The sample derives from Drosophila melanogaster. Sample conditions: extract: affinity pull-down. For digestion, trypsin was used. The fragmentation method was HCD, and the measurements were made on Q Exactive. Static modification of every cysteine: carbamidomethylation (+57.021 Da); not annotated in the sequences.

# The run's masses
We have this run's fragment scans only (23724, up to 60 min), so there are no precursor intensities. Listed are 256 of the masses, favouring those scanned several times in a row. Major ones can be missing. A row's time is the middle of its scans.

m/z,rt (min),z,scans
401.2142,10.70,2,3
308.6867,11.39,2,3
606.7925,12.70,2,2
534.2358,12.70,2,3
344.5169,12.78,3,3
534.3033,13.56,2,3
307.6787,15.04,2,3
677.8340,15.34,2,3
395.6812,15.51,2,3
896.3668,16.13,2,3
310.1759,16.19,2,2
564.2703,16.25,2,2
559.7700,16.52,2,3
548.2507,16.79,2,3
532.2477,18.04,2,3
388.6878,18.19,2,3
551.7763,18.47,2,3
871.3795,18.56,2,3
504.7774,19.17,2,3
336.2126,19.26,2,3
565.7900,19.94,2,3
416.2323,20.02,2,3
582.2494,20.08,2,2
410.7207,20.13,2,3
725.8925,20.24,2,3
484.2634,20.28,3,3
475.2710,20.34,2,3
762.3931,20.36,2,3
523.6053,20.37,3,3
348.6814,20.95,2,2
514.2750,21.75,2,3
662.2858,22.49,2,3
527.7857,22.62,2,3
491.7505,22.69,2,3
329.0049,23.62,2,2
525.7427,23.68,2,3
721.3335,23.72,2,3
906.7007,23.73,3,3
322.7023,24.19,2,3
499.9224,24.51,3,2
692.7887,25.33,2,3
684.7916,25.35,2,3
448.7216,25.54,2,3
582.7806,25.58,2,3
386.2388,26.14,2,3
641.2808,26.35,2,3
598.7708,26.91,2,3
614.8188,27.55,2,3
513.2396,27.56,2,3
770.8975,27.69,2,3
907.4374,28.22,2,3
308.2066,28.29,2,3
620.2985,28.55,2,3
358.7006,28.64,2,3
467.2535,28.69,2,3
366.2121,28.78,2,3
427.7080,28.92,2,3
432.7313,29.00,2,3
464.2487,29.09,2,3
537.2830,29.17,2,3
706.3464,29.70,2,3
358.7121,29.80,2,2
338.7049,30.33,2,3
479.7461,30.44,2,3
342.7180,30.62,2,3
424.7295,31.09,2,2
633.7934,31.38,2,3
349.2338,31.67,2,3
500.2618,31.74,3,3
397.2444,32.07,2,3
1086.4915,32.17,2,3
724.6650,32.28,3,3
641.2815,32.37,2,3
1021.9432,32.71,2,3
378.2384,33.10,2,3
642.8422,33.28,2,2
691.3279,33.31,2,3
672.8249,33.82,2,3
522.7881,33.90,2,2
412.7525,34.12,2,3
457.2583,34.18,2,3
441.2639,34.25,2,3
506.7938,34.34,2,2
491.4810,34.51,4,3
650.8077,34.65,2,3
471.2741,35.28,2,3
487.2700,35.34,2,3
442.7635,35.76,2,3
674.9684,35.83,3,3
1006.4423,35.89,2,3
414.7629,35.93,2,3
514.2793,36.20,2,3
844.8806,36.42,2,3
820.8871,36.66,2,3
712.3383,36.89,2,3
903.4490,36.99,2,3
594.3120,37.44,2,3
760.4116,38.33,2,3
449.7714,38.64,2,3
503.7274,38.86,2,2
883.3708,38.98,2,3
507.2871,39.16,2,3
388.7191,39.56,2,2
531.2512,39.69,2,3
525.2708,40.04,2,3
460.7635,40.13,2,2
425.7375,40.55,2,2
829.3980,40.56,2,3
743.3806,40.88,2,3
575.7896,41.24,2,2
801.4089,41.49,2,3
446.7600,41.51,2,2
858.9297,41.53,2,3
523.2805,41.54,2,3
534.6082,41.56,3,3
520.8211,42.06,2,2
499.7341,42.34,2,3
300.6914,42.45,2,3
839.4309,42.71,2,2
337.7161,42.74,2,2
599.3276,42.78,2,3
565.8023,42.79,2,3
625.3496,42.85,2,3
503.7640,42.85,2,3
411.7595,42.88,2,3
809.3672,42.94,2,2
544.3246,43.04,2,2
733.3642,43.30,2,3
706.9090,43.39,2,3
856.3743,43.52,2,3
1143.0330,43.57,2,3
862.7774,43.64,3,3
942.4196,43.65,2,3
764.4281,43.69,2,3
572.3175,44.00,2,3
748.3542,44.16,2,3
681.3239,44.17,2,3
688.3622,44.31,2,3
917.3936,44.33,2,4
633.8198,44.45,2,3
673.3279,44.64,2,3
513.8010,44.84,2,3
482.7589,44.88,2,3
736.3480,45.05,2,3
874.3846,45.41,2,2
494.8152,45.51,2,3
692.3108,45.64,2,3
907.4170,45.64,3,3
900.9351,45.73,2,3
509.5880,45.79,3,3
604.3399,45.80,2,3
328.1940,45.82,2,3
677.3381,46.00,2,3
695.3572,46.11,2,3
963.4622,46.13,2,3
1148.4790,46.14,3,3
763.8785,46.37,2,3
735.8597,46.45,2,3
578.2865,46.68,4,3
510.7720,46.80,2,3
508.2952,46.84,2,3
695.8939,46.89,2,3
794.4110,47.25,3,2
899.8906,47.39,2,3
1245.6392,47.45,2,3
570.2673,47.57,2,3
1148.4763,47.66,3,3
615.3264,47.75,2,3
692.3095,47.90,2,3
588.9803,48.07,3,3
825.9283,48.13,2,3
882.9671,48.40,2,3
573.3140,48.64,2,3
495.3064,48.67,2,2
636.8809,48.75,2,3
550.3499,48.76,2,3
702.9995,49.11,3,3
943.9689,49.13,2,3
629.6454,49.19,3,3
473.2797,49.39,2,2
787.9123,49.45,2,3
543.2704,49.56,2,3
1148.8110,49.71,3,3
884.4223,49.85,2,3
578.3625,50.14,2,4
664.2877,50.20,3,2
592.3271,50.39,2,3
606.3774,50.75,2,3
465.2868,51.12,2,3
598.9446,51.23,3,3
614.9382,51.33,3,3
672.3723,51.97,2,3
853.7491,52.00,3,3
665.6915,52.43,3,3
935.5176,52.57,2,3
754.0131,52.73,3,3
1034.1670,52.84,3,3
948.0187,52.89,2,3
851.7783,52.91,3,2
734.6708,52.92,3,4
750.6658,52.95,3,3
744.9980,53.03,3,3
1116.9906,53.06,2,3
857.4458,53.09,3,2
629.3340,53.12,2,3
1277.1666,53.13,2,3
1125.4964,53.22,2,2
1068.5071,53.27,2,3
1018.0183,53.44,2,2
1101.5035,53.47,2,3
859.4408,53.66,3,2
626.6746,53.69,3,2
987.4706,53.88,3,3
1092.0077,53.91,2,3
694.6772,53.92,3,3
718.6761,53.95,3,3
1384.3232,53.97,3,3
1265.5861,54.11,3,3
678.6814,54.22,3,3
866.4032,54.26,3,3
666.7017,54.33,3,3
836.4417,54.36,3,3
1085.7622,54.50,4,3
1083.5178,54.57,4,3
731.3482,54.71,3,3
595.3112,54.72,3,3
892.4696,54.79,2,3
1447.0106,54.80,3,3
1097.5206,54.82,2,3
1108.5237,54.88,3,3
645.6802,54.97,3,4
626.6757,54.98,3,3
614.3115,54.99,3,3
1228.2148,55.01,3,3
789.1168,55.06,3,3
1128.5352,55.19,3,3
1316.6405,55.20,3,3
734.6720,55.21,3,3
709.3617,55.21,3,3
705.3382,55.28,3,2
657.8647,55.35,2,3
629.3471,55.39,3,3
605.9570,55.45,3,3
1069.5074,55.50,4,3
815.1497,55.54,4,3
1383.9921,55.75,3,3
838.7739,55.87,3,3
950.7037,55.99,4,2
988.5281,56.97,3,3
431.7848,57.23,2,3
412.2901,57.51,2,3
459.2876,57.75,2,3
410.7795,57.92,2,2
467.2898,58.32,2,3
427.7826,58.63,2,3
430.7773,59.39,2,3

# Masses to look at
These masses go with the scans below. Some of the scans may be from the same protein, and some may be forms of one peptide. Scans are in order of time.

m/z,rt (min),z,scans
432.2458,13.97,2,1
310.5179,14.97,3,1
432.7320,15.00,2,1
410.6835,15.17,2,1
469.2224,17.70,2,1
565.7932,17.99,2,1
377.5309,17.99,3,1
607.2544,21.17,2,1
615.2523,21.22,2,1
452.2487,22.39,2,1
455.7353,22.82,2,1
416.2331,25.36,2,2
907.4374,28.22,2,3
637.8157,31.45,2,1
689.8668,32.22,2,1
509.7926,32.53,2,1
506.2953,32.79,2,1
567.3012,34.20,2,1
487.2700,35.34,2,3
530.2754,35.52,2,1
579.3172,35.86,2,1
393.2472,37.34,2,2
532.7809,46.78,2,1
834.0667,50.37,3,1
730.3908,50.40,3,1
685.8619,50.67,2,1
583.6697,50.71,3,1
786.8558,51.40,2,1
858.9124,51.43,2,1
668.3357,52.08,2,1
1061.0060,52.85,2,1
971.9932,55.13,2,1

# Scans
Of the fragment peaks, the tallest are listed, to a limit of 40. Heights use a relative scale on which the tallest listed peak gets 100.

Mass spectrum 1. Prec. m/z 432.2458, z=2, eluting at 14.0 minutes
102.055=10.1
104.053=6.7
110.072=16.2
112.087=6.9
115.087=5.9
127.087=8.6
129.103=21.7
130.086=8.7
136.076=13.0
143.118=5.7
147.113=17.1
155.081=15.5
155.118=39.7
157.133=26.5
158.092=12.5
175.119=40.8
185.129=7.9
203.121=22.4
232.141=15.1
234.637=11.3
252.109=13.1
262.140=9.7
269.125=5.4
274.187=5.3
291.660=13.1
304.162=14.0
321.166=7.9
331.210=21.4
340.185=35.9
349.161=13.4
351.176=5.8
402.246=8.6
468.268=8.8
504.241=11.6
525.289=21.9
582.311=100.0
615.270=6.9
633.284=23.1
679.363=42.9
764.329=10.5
Call: LAPGGHVGR - 0.99
From: Large ribosomal subunit protein uL4 (RpL4, P09180)
Interpreted peaks:
- y1, 175.119
- y2, 232.141
- y3, 331.210
- y4, 468.268
- y4^2, 234.637
- y5, 525.289
- y6, 582.311
- y6^2, 291.660
- y7, 679.363
- y7^2, 340.185
- b2, 185.129
- y1-NH3, 158.092
- a2, 157.133
- int(PG-CO), 127.087
- int(PG), 155.081
- int(GGH), 252.109
- int(PGGH), 349.161
- int(GGHV), 351.176
- immonium H, 110.072
- immonium R-NH3, 112.087

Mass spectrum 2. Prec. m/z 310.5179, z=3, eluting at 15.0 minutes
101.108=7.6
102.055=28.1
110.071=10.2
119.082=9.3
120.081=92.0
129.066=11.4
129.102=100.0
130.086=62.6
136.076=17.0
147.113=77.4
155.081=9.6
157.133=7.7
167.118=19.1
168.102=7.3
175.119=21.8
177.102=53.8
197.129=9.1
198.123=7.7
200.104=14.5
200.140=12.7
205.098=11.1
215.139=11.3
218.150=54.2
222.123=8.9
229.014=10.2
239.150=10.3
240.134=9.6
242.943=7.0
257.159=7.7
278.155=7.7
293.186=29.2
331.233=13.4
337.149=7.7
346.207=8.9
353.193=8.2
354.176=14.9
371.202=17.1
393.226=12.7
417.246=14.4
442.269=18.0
Call: KQNVELAK - 0.98
From: Large ribosomal subunit protein uL4 (RpL4, P09180)
Interpreted peaks:
- y1, 147.113
- y2, 218.150
- y3, 331.233
- b2, 257.159
- b3, 371.202
- y1-H2O, 129.102
- y1-NH3, 130.086
- y2-H2O, 200.140
- y4-H2O, 442.269
- b2-H2O, 239.150
- b2-NH3, 240.134
- b2-H2O^2, 120.081
- b3-H2O, 353.193
- b3-NH3, 354.176
- b3-H2O^2, 177.102
- a1, 101.108
- immonium E, 102.055

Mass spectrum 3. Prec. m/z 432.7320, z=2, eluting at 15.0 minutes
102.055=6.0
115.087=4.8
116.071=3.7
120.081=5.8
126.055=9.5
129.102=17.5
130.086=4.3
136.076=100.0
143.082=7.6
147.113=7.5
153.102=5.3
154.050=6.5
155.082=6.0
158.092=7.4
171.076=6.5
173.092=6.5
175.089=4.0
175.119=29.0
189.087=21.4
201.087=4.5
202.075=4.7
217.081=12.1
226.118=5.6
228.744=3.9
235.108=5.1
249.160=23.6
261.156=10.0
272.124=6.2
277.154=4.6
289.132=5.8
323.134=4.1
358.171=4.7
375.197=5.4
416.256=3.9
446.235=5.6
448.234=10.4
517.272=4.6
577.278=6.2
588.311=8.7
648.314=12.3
Call: YLAAANNK - 0.99
From: Protein LST8 homolog (Lst8, Q9W328)
Interpreted peaks:
- y1, 147.113
- y2, 261.156
- y3, 375.197
- y4, 446.235
- y5, 517.272
- y6, 588.311
- b2, 277.154
- y1-H2O, 129.102
- y1-NH3, 130.086
- y3-NH3, 358.171
- a2, 249.160
- int(AA-CO), 115.087
- int(AA), 143.082
- immonium Y, 136.076

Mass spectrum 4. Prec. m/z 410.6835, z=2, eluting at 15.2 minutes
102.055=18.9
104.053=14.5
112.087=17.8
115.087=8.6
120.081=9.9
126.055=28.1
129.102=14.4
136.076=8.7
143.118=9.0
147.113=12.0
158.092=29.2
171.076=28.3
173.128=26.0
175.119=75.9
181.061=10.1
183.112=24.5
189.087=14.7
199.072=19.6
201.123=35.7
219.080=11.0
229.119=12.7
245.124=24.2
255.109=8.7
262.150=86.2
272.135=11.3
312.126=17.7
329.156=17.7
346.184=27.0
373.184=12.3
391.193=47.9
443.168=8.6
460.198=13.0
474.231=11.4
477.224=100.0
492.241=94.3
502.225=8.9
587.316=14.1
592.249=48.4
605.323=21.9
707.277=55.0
Call: IDDMGNR - 0.99
From: Heat shock factor-binding protein 1 (BcDNA:RE36920, Q9VK90)
Interpreted peaks:
- y1, 175.119
- y3, 346.184
- y4, 477.224
- y5, 592.249
- y6, 707.277
- b2, 229.119
- y1-NH3, 158.092
- y2-NH3, 272.135
- y3-NH3, 329.156
- y4-NH3, 460.198
- a2, 201.123
- immonium M, 104.053
- immonium R-NH3, 112.087

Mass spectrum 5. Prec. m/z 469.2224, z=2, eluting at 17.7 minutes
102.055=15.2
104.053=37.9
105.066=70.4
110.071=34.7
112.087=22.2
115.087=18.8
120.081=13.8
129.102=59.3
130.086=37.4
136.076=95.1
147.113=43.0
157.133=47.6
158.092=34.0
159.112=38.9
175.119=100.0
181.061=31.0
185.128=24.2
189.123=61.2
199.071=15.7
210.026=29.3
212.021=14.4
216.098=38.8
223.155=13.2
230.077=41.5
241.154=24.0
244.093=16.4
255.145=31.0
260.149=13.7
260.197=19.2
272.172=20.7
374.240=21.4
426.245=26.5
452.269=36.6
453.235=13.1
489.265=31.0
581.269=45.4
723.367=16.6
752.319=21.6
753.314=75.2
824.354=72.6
Call: IAGDENYR - 0.98
From: Karst, isoform E (kst, A8JNJ6)
Interpreted peaks:
- y1, 175.119
- y4, 581.269
- y6, 753.314
- y7, 824.354
- b2, 185.128
- y1-NH3, 158.092
- a2, 157.133
- int(AGD), 244.093
- immonium E, 102.055
- immonium R-NH3, 112.087
- immonium Y, 136.076

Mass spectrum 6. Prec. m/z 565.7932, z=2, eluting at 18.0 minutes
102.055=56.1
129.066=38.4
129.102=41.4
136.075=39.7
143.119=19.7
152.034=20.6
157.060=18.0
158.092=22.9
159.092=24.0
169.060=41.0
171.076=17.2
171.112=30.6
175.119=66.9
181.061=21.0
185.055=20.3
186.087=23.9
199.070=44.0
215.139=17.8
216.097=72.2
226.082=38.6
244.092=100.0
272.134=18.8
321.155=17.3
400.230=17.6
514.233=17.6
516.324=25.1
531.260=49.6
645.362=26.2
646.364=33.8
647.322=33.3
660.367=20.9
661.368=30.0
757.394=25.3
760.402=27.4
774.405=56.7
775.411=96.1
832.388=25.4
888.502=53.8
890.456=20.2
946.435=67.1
Call: NEIEEVNRK - 0.98
From: Hulk, isoform F (hlk, E1JGY6)
Interpreted peaks:
- y4, 516.324
- y5, 645.362
- y6, 774.405
- b2, 244.092
- y1-H2O, 129.102
- y3-NH3, 400.230
- y6-NH3, 757.394
- b2-H2O, 226.082
- a2, 216.097
- immonium E, 102.055

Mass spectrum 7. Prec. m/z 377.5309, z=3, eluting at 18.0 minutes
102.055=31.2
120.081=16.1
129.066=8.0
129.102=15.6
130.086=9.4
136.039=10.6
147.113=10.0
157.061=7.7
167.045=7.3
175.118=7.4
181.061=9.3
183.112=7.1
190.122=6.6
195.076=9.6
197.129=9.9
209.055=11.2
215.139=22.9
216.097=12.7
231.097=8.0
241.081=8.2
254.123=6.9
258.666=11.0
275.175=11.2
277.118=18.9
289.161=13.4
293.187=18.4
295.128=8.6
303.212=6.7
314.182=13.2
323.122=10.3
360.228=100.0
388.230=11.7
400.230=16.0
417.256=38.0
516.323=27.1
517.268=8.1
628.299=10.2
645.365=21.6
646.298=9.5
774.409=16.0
The same neutral mass as scan 6, at another charge and at about the same time. Shared peaks include that scan's y4, y5 and y6.
Call: NEIEEVNRK - 0.99
From: Hulk, isoform F (hlk, E1JGY6)
Interpreted peaks:
- y1, 147.113
- y2, 303.212
- y3, 417.256
- y4, 516.323
- y4^2, 258.666
- y5, 645.365
- y6, 774.409
- y1-H2O, 129.102
- y1-NH3, 130.086
- y3-NH3, 400.230
- y5-H2O^2, 314.182
- a2, 216.097
- immonium E, 102.055

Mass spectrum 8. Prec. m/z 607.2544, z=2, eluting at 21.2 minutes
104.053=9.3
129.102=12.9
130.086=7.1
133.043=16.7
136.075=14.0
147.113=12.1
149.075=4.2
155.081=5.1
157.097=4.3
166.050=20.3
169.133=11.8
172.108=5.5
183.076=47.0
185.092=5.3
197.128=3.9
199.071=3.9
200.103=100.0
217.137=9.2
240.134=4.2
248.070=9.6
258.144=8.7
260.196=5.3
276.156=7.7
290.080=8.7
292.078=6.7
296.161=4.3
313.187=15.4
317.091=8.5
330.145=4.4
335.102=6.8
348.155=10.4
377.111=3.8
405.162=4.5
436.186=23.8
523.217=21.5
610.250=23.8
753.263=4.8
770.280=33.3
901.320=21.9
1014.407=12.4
Call: AQLMCSSCEK - 0.99
From: Selenoprotein F (CG7484, C0MK69)
Interpreted peaks:
- y1, 147.113
- y2, 276.156
- y3, 436.186
- y4, 523.217
- y5, 610.250
- y6, 770.280
- y7, 901.320
- y8, 1014.407
- b2, 200.103
- b3, 313.187
- y1-H2O, 129.102
- y1-NH3, 130.086
- y2-H2O, 258.144
- b2-NH3, 183.076
- b3-NH3, 296.161
- a2, 172.108
- int(CS), 248.070
- int(CE), 290.080
- int(MC), 292.078
- int(CSS-H2O), 317.091
- int(CSS), 335.102
- int(SCE), 377.111
- int(LMC), 405.162
- immonium M, 104.053
- immonium C(cam), 133.043

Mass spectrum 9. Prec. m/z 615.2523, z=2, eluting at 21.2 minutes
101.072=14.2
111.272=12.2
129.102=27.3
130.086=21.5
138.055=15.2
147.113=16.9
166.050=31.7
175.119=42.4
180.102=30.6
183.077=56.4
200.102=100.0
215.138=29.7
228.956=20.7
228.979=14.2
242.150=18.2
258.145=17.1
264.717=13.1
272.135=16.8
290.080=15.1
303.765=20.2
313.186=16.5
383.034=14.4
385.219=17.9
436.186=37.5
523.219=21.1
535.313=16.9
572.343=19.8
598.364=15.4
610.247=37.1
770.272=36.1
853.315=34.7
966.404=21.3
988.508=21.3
Against scan 8, this peptide measures about 16.00 Da heavier. Shared peaks include scan 8's b2, b3, y1, y3, y4, y5 and y6.
Call: AQLM(ox)CSSCEK - 0.99
From: Selenoprotein F (CG7484, C0MK69)
Interpreted peaks:
- y1, 147.113
- y3, 436.186
- y4, 523.219
- y5, 610.247
- y6, 770.272
- b2, 200.102
- b3, 313.186
- y1-H2O, 129.102
- y1-NH3, 130.086
- y2-H2O, 258.145
- y7-CH4SO, 853.315
- y8-CH4SO, 966.404
- b2-NH3, 183.077
- int(QL), 242.150
- int(CE), 290.080
- immonium Q, 101.072

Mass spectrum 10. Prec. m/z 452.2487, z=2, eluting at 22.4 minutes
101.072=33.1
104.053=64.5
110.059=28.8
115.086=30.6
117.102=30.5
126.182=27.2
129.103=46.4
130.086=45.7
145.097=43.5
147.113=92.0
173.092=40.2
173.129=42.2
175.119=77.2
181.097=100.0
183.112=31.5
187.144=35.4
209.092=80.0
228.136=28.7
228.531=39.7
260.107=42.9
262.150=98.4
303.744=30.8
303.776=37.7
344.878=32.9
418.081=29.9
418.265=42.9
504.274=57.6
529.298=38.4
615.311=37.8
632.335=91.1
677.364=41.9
Call: ATVQLESR - 0.98
From: Mitochondrial import inner membrane translocase subunit Tim21 (Dmel\CG7382, Q9VMR0)
Interpreted peaks:
- y1, 175.119
- y2, 262.150
- y4, 504.274
- y5, 632.335
- b2, 173.092
- y5-NH3, 615.311
- a2, 145.097
- immonium Q, 101.072

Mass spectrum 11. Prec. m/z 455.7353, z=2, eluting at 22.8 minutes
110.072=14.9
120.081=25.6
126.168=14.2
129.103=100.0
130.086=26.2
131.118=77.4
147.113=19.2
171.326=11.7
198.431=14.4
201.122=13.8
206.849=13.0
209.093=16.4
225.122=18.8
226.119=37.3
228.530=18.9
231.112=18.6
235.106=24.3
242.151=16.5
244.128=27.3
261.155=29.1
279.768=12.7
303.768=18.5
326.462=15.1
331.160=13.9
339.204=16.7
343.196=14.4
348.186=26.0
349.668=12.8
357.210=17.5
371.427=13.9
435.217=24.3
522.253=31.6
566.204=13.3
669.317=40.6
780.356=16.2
Call: IQFSSSNK - 0.99
From: Carnitine O-Acetyl-Transferase, isoform A (CRAT, Q9VI16)
Interpreted peaks:
- y1, 147.113
- y2, 261.155
- y3, 348.186
- y4, 435.217
- y5, 522.253
- y6, 669.317
- b2, 242.151
- y1-H2O, 129.103
- y1-NH3, 130.086
- y2-NH3, 244.128
- y3-NH3, 331.160
- y7-NH3, 780.356
- b2-NH3, 225.122
- immonium F, 120.081

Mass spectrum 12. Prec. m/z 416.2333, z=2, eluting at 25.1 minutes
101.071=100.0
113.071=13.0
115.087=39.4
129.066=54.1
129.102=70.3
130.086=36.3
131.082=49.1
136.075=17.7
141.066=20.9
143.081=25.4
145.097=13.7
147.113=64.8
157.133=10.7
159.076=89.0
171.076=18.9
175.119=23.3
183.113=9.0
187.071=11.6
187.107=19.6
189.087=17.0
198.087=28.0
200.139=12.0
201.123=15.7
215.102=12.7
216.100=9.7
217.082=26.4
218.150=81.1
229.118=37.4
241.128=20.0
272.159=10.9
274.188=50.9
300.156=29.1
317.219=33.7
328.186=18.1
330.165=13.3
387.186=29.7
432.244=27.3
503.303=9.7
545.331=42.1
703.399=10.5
Call: GASALDVAK - 0.99
From: Phosphate carrier protein, mitochondrial (Mpcp1, Q7JUS9)
Interpreted peaks:
- y1, 147.113
- y2, 218.150
- y3, 317.219
- y4, 432.244
- y5, 545.331
- y7, 703.399
- b2, 129.066
- b3, 216.100
- y1-H2O, 129.102
- y1-NH3, 130.086
- y2-H2O, 200.139
- y2-NH3, 201.123
- b3-H2O, 198.087
- a2, 101.071
- int(AS-CO), 131.082
- int(AS-H2O), 141.066
- int(AS), 159.076
- int(DV-CO), 187.107
- int(DV), 215.102
- int(LD), 229.118
- int(SAL), 272.159
- int(ALD), 300.156
- int(LDV), 328.186
- int(SALD), 387.186

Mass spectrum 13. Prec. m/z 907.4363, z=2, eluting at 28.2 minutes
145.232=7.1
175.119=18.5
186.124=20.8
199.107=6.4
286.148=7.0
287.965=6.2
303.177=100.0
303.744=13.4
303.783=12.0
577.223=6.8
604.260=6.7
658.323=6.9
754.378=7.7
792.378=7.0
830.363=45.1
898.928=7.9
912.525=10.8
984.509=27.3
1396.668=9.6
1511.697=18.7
Call: NVPTSTLRDPEADDQR - 0.90
From: Cytochrome b-c1 complex subunit Rieske, mitochondrial (RFeSP, Q9VQ29)
Interpreted peaks:
- y1, 175.119
- y2, 303.177
- y7, 830.363
- b9, 984.509
- b13, 1396.668
- b14, 1511.697
- y2-NH3, 286.148
- a2, 186.124
- precursor-NH3^2, 898.928
- int(PT), 199.107

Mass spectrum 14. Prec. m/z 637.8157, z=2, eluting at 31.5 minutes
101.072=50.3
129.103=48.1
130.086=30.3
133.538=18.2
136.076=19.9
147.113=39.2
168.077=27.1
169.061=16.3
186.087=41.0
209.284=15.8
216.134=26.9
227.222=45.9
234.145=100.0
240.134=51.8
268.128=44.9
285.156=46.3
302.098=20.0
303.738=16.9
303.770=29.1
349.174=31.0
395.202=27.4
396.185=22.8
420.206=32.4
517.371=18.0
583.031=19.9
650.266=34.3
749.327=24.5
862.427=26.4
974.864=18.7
Call: QGVQLVDDADSK - 0.99
From: Glycerol-3-phosphate acyltransferase 4, isoform D (Gpat4, A0A0B4LGJ9)
Interpreted peaks:
- y1, 147.113
- y2, 234.145
- y3, 349.174
- y4, 420.206
- y6, 650.266
- y7, 749.327
- y8, 862.427
- b2, 186.087
- b3, 285.156
- y1-H2O, 129.103
- y1-NH3, 130.086
- y2-H2O, 216.134
- b2-H2O, 168.077
- b2-NH3, 169.061
- b3-NH3, 268.128
- b4-H2O, 395.202
- b4-NH3, 396.185
- a1, 101.072
- int(DDA), 302.098

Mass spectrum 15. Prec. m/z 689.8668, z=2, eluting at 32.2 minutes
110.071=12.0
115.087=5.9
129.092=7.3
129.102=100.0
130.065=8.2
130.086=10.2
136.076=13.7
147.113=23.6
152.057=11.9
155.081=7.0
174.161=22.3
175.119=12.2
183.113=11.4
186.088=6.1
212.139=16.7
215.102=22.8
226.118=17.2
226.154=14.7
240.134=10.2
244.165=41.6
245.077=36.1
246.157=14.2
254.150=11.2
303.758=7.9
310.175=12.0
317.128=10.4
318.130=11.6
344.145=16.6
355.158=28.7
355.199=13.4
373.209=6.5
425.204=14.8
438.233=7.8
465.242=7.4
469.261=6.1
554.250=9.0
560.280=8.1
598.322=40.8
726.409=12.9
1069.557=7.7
Call: (pyro)-QVVDEVKPQEPK - 0.99
From: Protein bangles and beads (bnb, P29746)
Interpreted peaks:
- y1, 147.113
- y2, 244.165
- y3, 373.209
- y5, 598.322
- y6, 726.409
- y9, 1069.557
- b3, 310.175
- b4, 425.204
- b5, 554.250
- y1-H2O, 129.102
- y1-NH3, 130.086
- y2-H2O, 226.154
- y3-H2O, 355.199
- a2, 183.113
- int(VDE), 344.145

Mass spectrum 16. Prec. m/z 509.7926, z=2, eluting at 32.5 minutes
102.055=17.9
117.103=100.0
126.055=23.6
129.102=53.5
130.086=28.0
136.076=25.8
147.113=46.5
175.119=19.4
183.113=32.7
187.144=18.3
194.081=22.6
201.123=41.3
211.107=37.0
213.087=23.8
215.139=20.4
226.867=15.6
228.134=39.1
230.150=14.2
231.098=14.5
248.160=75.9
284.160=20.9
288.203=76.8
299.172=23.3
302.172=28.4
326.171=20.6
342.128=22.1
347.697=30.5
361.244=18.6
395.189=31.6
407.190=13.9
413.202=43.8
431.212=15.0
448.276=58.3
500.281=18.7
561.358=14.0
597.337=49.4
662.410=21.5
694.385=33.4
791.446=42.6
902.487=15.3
Call: VQETLSITK - 0.99
From: Selenoprotein F (CG7484, C0MK69)
Interpreted peaks:
- y1, 147.113
- y2, 248.160
- y3, 361.244
- y4, 448.276
- y5, 561.358
- y6, 662.410
- y7, 791.446
- b2, 228.134
- y1-H2O, 129.102
- y1-NH3, 130.086
- y2-H2O, 230.150
- y8-NH3, 902.487
- b2-NH3, 211.107
- int(TLS-H2O), 284.160
- int(TLS), 302.172
- int(ETLS), 431.212
- immonium E, 102.055

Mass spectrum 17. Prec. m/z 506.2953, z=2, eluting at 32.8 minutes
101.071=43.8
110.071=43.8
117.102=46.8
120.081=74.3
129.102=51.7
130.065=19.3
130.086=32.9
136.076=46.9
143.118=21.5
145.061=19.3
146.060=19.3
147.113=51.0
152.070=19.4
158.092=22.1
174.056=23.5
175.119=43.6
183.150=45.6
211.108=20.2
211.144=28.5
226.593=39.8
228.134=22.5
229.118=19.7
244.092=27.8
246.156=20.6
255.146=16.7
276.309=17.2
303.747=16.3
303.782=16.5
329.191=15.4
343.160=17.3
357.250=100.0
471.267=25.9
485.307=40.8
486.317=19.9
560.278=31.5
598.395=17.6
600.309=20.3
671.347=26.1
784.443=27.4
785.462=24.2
Call: VQDAIGAPIK - 0.99
From: Mitochondrial import inner membrane translocase subunit Tim21 (Dmel\CG7382, Q9VMR0)
Interpreted peaks:
- y1, 147.113
- y3, 357.250
- y5, 485.307
- y6, 598.395
- b2, 228.134
- b3, 343.160
- y1-H2O, 129.102
- y1-NH3, 130.086
- b2-NH3, 211.108
- immonium Q, 101.071

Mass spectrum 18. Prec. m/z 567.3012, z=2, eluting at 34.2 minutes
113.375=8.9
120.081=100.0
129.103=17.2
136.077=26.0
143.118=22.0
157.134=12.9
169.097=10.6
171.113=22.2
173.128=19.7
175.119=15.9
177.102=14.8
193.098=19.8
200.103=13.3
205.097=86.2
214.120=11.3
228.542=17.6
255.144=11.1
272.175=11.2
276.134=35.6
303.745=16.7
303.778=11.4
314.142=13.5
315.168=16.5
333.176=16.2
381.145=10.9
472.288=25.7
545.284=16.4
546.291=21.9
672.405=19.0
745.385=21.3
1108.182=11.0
Call: FGALAQNVEGK - 0.99
From: Amidophosphoribosyltransferase (Prat2, Q967S0)
Interpreted peaks:
- y3, 333.176
- y5, 546.291
- y7, 745.385
- b2, 205.097
- b3, 276.134
- y1-H2O, 129.103
- y3-H2O, 315.168
- a2, 177.102
- int(AQ), 200.103
- int(NV), 214.120
- immonium F, 120.081

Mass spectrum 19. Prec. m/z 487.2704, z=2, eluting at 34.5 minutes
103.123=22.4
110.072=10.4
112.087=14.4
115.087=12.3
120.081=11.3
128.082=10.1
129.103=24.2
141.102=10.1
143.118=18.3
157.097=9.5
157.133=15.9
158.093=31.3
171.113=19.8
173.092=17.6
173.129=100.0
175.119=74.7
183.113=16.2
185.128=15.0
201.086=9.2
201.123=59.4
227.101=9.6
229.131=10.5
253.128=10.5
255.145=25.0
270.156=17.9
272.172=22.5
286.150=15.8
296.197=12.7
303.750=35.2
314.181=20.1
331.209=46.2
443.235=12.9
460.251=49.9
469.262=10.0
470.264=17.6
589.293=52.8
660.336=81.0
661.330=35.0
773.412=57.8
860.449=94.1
Call: ISLAEEGVR - 0.99
From: Phosphate carrier protein, mitochondrial (Mpcp1, Q7JUS9)
Interpreted peaks:
- y1, 175.119
- y3, 331.209
- y4, 460.251
- y5, 589.293
- y6, 660.336
- y7, 773.412
- y8, 860.449
- b2, 201.123
- y1-NH3, 158.093
- y3-NH3, 314.181
- b2-H2O, 183.113
- b3-H2O, 296.197
- a2, 173.129
- int(GV-CO), 129.103
- int(GV), 157.097
- int(LA-CO), 157.133
- int(AE-CO), 173.092
- int(LA), 185.128
- int(AE), 201.086
- immonium R-NH3, 112.087

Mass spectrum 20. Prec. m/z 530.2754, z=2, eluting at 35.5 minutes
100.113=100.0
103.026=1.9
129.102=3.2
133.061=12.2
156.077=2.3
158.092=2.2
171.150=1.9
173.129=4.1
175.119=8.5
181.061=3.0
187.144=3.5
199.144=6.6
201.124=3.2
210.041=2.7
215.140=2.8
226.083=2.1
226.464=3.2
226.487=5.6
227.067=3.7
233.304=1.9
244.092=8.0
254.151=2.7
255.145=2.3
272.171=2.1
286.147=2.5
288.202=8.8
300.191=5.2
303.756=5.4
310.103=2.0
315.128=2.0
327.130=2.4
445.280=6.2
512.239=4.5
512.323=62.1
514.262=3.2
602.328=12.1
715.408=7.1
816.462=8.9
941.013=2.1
Call: DQTLANELR - 0.99
From: Alpha-actinin, sarcomeric (Actn, P18091)
Interpreted peaks:
- y1, 175.119
- y2, 288.202
- y5, 602.328
- y6, 715.408
- y7, 816.462
- b2, 244.092
- y1-NH3, 158.092
- y4-NH3, 514.262
- b2-H2O, 226.083
- b2-NH3, 227.067
- b3-H2O, 327.130
- b5-NH3, 512.239
- int(ANE), 315.128

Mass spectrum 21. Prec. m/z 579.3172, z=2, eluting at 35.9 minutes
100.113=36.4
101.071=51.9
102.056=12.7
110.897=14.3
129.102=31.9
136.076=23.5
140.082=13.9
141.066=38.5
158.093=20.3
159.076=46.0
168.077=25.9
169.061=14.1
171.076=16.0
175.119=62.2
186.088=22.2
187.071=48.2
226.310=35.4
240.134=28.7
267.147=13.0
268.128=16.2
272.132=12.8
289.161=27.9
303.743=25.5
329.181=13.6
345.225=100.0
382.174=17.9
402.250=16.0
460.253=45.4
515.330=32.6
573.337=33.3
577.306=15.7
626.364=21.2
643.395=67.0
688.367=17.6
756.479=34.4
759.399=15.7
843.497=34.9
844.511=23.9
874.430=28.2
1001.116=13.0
Call: ADQSIQLINR - 0.99
From: Hulk, isoform F (hlk, E1JGY6)
Interpreted peaks:
- y1, 175.119
- y2, 289.161
- y3, 402.250
- y4, 515.330
- y5, 643.395
- y6, 756.479
- y7, 843.497
- b2, 187.071
- y1-NH3, 158.093
- y2-NH3, 272.132
- y5-NH3, 626.364
- b2-H2O, 169.061
- a2, 159.076
- int(QSI), 329.181
- immonium Q, 101.071

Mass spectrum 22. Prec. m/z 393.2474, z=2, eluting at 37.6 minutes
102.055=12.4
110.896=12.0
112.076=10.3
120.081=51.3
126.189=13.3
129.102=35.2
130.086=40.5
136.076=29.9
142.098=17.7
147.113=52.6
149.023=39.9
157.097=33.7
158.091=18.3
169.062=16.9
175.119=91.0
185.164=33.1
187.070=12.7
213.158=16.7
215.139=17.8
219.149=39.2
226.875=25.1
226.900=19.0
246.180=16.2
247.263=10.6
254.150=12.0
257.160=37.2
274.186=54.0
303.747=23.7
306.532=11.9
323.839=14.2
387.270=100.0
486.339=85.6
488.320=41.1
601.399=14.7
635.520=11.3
Call: EGIVIVR - 0.95
From: Hulk, isoform F (hlk, E1JGY6)
Interpreted peaks:
- y1, 175.119
- y2, 274.186
- y3, 387.270
- y4, 486.339
- b2, 187.070
- y1-NH3, 158.091
- y2-NH3, 257.160
- b2-H2O, 169.062
- a1, 102.055

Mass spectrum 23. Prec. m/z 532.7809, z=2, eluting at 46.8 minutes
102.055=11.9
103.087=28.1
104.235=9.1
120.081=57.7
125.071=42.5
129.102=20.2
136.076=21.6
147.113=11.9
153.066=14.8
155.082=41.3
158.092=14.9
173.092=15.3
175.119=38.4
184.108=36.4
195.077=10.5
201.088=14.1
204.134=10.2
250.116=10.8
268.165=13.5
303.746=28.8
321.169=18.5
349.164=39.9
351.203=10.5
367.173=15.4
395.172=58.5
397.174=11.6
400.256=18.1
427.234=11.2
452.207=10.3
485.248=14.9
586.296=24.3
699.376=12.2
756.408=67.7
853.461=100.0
Call: NPPGLTYFR - 0.99
From: Hulk, isoform F (hlk, E1JGY6)
Interpreted peaks:
- y1, 175.119
- y3, 485.248
- y4, 586.296
- y5, 699.376
- y6, 756.408
- y7, 853.461
- y7^2, 427.234
- y1-NH3, 158.092
- b2-NH3, 195.077
- a2, 184.108
- int(PG), 155.082
- int(PGL), 268.165
- immonium F, 120.081
- immonium Y, 136.076

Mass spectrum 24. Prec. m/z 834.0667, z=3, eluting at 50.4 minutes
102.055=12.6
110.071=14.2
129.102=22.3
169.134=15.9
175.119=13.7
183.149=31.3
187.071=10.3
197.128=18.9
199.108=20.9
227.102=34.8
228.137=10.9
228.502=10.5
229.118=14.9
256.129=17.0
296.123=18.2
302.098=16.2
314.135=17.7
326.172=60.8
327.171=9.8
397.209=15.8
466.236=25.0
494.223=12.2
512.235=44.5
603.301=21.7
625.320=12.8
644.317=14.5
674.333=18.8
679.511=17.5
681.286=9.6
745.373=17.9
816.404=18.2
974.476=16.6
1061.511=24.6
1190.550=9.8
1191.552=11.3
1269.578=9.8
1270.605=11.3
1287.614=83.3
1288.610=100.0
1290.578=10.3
Call: ESPLDADLVSSVPESGTAAAHGYAR - 0.90
From: Amidophosphoribosyltransferase (Prat2, Q967S0)
Interpreted peaks:
- y1, 175.119
- y4, 466.236
- y5, 603.301
- y6, 674.333
- y7, 745.373
- y8, 816.404
- y10, 974.476
- y11, 1061.511
- y12, 1190.550
- y13, 1287.614
- y13^2, 644.317
- b3, 314.135
- y13-H2O, 1269.578
- y13-NH3, 1270.605
- b3-H2O, 296.123
- a1, 102.055
- int(DAD), 302.098
- int(PLD), 326.172
- int(PLDA), 397.209
- int(PLDAD), 512.235
- int(PLDADL), 625.320
- immonium H, 110.071
- y12 isotope, 1191.552
- y13 isotope, 1288.610

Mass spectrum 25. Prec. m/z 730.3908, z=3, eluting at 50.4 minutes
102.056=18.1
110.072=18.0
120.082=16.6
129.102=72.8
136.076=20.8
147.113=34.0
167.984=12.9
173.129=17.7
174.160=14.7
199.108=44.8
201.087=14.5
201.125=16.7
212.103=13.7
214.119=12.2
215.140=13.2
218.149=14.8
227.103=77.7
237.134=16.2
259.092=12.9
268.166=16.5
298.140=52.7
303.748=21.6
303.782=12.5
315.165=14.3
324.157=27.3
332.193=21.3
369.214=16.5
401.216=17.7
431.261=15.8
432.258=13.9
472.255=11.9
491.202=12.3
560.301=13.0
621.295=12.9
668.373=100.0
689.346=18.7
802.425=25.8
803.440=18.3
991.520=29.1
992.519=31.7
Call: KGSQPVAPPEPEAVIEEVNAK - 0.90
From: Hulk, isoform F (hlk, E1JGY6)
Interpreted peaks:
- y1, 147.113
- y2, 218.149
- y3, 332.193
- y4, 431.261
- y5, 560.301
- y6, 689.346
- y7, 802.425
- b4, 401.216
- b7, 668.373
- b10, 991.520
- y1-H2O, 129.102
- y2-NH3, 201.125
- y3-NH3, 315.165
- int(PVA), 268.166
- int(PEA), 298.140
- int(PPE), 324.157
- immonium E, 102.056
- b10 isotope, 992.519

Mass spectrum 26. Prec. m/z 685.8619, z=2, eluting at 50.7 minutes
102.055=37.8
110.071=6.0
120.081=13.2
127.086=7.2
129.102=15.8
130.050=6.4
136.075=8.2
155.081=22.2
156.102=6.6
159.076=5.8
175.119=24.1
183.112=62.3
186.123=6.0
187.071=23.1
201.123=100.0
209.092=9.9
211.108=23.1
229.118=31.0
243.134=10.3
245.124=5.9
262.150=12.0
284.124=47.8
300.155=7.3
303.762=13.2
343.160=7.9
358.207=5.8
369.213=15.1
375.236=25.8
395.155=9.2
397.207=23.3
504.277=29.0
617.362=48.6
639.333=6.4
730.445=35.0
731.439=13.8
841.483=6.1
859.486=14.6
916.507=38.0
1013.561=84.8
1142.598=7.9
Call: EVEPGEIIELSR - 0.99
From: Amidophosphoribosyltransferase (Prat2, Q967S0)
Interpreted peaks:
- y1, 175.119
- y2, 262.150
- y3, 375.236
- y4, 504.277
- y5, 617.362
- y6, 730.445
- y7, 859.486
- y8, 916.507
- y9, 1013.561
- y10, 1142.598
- b2, 229.118
- y2-NH3, 245.124
- y3-NH3, 358.207
- y7-H2O, 841.483
- b2-H2O, 211.108
- a1, 102.055
- a2, 201.123
- int(PG-CO), 127.086
- int(PG), 155.081
- int(GE-CO), 159.076
- int(GE), 187.071
- int(EI), 243.134
- int(EPG), 284.124
- int(GEI), 300.155
- int(PGEI), 397.207
- int(PGEIIE), 639.333

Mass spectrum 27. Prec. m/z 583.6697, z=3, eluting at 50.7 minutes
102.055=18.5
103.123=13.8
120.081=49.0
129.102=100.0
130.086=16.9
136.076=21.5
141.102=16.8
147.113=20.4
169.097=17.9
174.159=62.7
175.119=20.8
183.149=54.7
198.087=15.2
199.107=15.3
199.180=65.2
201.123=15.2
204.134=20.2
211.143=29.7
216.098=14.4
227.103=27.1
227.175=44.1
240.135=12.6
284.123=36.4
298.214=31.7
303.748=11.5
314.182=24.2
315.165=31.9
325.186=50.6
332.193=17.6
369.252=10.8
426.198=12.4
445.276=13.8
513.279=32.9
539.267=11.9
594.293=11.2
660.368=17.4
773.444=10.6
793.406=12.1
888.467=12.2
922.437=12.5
Call: ILAAPINPADINTIQGK - 0.99
From: Enoyl-[acyl-carrier-protein] reductase, mitochondrial (Mecr, Q9V6U9)
Interpreted peaks:
- y1, 147.113
- y2, 204.134
- y3, 332.193
- y4, 445.276
- y6, 660.368
- y7, 773.444
- y8, 888.467
- b2, 227.175
- b3, 298.214
- b4, 369.252
- y1-H2O, 129.102
- y1-NH3, 130.086
- y3-H2O, 314.182
- y3-NH3, 315.165
- a2, 199.180
- int(AAP), 240.135
- int(PAD), 284.123
- int(PIN), 325.186

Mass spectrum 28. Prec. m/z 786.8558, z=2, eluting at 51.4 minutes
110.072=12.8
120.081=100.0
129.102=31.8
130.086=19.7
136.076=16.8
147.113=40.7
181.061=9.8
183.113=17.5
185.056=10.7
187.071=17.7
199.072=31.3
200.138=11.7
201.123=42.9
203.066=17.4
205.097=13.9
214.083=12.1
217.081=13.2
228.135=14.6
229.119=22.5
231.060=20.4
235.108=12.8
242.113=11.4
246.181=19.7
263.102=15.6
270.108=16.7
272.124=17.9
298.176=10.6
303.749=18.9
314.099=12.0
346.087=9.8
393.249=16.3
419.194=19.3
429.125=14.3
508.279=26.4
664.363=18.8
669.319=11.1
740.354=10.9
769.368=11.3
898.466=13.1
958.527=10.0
Call: IDDDTDSFGVDFVK - 0.99
From: Hulk, isoform F (hlk, E1JGY6)
Interpreted peaks:
- y1, 147.113
- y2, 246.181
- y3, 393.249
- y4, 508.279
- y6, 664.363
- y8, 898.466
- b2, 229.119
- y1-H2O, 129.102
- y1-NH3, 130.086
- a2, 201.123
- int(DS-H2O), 185.056
- int(DT-H2O), 199.072
- int(DS), 203.066
- int(FG), 205.097
- int(DT), 217.081
- int(DD), 231.060
- int(SF), 235.108
- int(DF), 263.102
- int(GVD), 272.124
- int(DDD), 346.087
- int(FGVD), 419.194
- immonium F, 120.081

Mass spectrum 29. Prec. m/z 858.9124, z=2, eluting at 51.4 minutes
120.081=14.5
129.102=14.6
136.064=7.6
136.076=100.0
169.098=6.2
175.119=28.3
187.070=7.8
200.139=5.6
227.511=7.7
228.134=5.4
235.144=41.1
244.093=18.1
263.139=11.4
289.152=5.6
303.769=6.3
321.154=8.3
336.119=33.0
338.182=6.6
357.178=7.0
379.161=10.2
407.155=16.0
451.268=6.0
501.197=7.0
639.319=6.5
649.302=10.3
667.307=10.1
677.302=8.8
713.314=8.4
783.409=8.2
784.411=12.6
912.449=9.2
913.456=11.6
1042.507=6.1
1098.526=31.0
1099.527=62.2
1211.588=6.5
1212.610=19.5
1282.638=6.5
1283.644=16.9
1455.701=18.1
Call: VYGDAIGEENAFLYR - 0.99
From: Phosphate carrier protein, mitochondrial (Mpcp1, Q7JUS9)
Interpreted peaks:
- y1, 175.119
- y2, 338.182
- y3, 451.268
- y6, 783.409
- y7, 912.449
- y9, 1098.526
- y10, 1211.588
- y11, 1282.638
- b2, 263.139
- y2-NH3, 321.154
- a2, 235.144
- int(DA), 187.070
- int(EN), 244.093
- int(YGD), 336.119
- int(GDAI), 357.178
- int(YGDA), 407.155
- immonium F, 120.081
- immonium Y, 136.076

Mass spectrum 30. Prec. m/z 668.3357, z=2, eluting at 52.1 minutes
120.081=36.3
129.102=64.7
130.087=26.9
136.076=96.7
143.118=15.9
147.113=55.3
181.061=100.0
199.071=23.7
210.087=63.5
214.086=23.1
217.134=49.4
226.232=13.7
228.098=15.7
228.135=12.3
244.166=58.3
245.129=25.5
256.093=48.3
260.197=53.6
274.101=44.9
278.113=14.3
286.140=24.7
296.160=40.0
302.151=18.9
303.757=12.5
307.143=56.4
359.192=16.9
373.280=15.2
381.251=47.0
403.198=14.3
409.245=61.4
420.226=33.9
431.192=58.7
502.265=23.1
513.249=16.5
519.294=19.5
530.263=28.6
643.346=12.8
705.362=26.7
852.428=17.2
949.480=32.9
Call: ESGLPFGEVLCK - 0.99
From: Amidophosphoribosyltransferase (Prat2, Q967S0)
Interpreted peaks:
- y1, 147.113
- y2, 307.143
- y3, 420.226
- y4, 519.294
- y6, 705.362
- y7, 852.428
- y8, 949.480
- b3, 274.101
- y1-H2O, 129.102
- y1-NH3, 130.087
- y3-NH3, 403.198
- y4-NH3, 502.265
- b2-H2O, 199.071
- b3-H2O, 256.093
- int(GEV), 286.140
- int(PFG), 302.151
- int(PFGE), 431.192
- int(PFGEV), 530.263
- int(PFGEVL), 643.346
- immonium F, 120.081

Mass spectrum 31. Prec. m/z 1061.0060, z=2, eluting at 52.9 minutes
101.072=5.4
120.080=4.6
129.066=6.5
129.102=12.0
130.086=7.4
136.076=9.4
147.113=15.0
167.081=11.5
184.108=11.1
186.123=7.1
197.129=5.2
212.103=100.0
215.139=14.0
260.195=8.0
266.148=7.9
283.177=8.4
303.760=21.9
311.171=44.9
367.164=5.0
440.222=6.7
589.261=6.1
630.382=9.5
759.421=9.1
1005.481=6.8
Call: EIPNVYDGDLMDEEQILK - 0.90
From: Hulk, isoform F (hlk, E1JGY6)
Interpreted peaks:
- y1, 147.113
- y2, 260.195
- y5, 630.382
- y6, 759.421
- y8, 1005.481
- y1-H2O, 129.102
- y1-NH3, 130.086
- a2, 215.139
- int(PNV), 311.171
- int(PNVYD), 589.261
- immonium Q, 101.072
- immonium Y, 136.076

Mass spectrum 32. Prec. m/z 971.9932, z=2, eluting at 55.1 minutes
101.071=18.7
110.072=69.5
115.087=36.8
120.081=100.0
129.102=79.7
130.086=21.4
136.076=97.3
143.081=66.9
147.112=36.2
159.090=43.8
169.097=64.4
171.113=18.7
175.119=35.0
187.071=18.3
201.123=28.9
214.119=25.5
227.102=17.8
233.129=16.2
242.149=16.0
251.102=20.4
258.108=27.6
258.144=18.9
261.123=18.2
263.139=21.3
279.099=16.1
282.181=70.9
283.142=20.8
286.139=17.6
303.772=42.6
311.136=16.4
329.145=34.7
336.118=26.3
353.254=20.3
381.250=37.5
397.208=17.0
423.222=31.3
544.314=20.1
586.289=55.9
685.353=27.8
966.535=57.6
Call: AAADYGIDSIPAIVYFEK - 0.90
From: Hulk, isoform F (hlk, E1JGY6)
Interpreted peaks:
- y1, 147.112
- y3, 423.222
- y4, 586.289
- y5, 685.353
- y8, 966.535
- b2, 143.081
- b3, 214.119
- b4, 329.145
- y1-H2O, 129.102
- y1-NH3, 130.086
- y2-H2O, 258.144
- b4-H2O, 311.136
- a2, 115.087
- int(PA), 169.097
- int(GI), 171.113
- int(AD), 187.071
- int(SI), 201.123
- int(DY-CO), 251.102
- int(AAD), 258.108
- int(VY), 263.139
- int(DY), 279.099
- int(IPA), 282.181
- int(GID), 286.139
- int(DYG), 336.118
- int(PAIV), 381.250
- int(PAIVY), 544.314
- immonium F, 120.081
- immonium Y, 136.076

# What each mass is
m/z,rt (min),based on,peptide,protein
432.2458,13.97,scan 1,LAPGGHVGR,RpL4
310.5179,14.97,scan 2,KQNVELAK,RpL4
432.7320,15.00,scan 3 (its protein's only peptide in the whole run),YLAAANNK,Lst8 (rests on one peptide)
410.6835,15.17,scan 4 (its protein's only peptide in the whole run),IDDMGNR,Heat shock factor-binding protein 1 (Q9VK90) (rests on one peptide)
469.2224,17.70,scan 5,IAGDENYR,kst
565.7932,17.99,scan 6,NEIEEVNRK,hlk
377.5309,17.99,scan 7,NEIEEVNRK,hlk
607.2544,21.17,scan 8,AQLMCSSCEK,Selenoprotein F (C0MK69)
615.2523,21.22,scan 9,AQLM(ox)CSSCEK,Selenoprotein F (C0MK69)
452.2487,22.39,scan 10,ATVQLESR,Mitochondrial import inner membrane translocase subunit Tim21 (Q9VMR0)
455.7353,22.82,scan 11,IQFSSSNK,CRAT
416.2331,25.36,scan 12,GASALDVAK,Mpcp1
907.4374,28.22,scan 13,NVPTSTLRDPEADDQR,RFeSP
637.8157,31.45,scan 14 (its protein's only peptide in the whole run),QGVQLVDDADSK,Gpat4 (rests on one peptide)
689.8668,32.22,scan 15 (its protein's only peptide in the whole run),(pyro)-QVVDEVKPQEPK,bnb (rests on one peptide)
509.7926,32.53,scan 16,VQETLSITK,Selenoprotein F (C0MK69)
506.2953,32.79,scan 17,VQDAIGAPIK,Mitochondrial import inner membrane translocase subunit Tim21 (Q9VMR0)
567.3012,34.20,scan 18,FGALAQNVEGK,Prat2
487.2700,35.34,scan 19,ISLAEEGVR,Mpcp1
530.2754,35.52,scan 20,DQTLANELR,Actn
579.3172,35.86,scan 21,ADQSIQLINR,hlk
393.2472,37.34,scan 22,EGIVIVR,hlk
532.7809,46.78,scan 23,NPPGLTYFR,hlk
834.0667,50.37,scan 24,ESPLDADLVSSVPESGTAAAHGYAR,Prat2
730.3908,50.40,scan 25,KGSQPVAPPEPEAVIEEVNAK,hlk
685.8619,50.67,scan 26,EVEPGEIIELSR,Prat2
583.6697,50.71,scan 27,ILAAPINPADINTIQGK,Mecr
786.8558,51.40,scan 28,IDDDTDSFGVDFVK,hlk
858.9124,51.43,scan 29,VYGDAIGEENAFLYR,Mpcp1
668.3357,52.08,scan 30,ESGLPFGEVLCK,Prat2
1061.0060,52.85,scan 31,EIPNVYDGDLMDEEQILK,hlk
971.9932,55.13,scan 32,AAADYGIDSIPAIVYFEK,hlk

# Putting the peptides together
- Scans 1 and 2: 2 peptides of Large ribosomal subunit protein uL4 (RpL4, P09180). These scans cover residues 243-251 and 360-367 of its 401 residues.
- Scans 6, 7, 21, 22, 23, 25, 28, 31 and 32: 8 peptides of Hulk, isoform F (hlk, E1JGY6). These scans cover residues 35-55, 89-102, 337-372, 640-646, 1016-1025, 1087-1095 and 1639-1647 of its 1786 residues.
- Scans 8, 9 and 16: 2 peptides of Selenoprotein F (CG7484, C0MK69). These scans cover residues 34-43 and 126-134 of its 178 residues.
- Scans 10 and 17: 2 peptides of Mitochondrial import inner membrane translocase subunit Tim21 (Dmel\CG7382, Q9VMR0). These scans cover residues 123-132 and 172-179 of its 236 residues.
- Scans 12, 19 and 29: 3 peptides of Phosphate carrier protein, mitochondrial (Mpcp1, Q7JUS9). These scans cover residues 119-127, 157-171 and 306-314 of its 374 residues.
- Scans 18, 24, 26 and 30: 4 peptides of Amidophosphoribosyltransferase (Prat2, Q967S0). These scans cover residues 294-305, 358-394 and 418-428 of its 547 residues.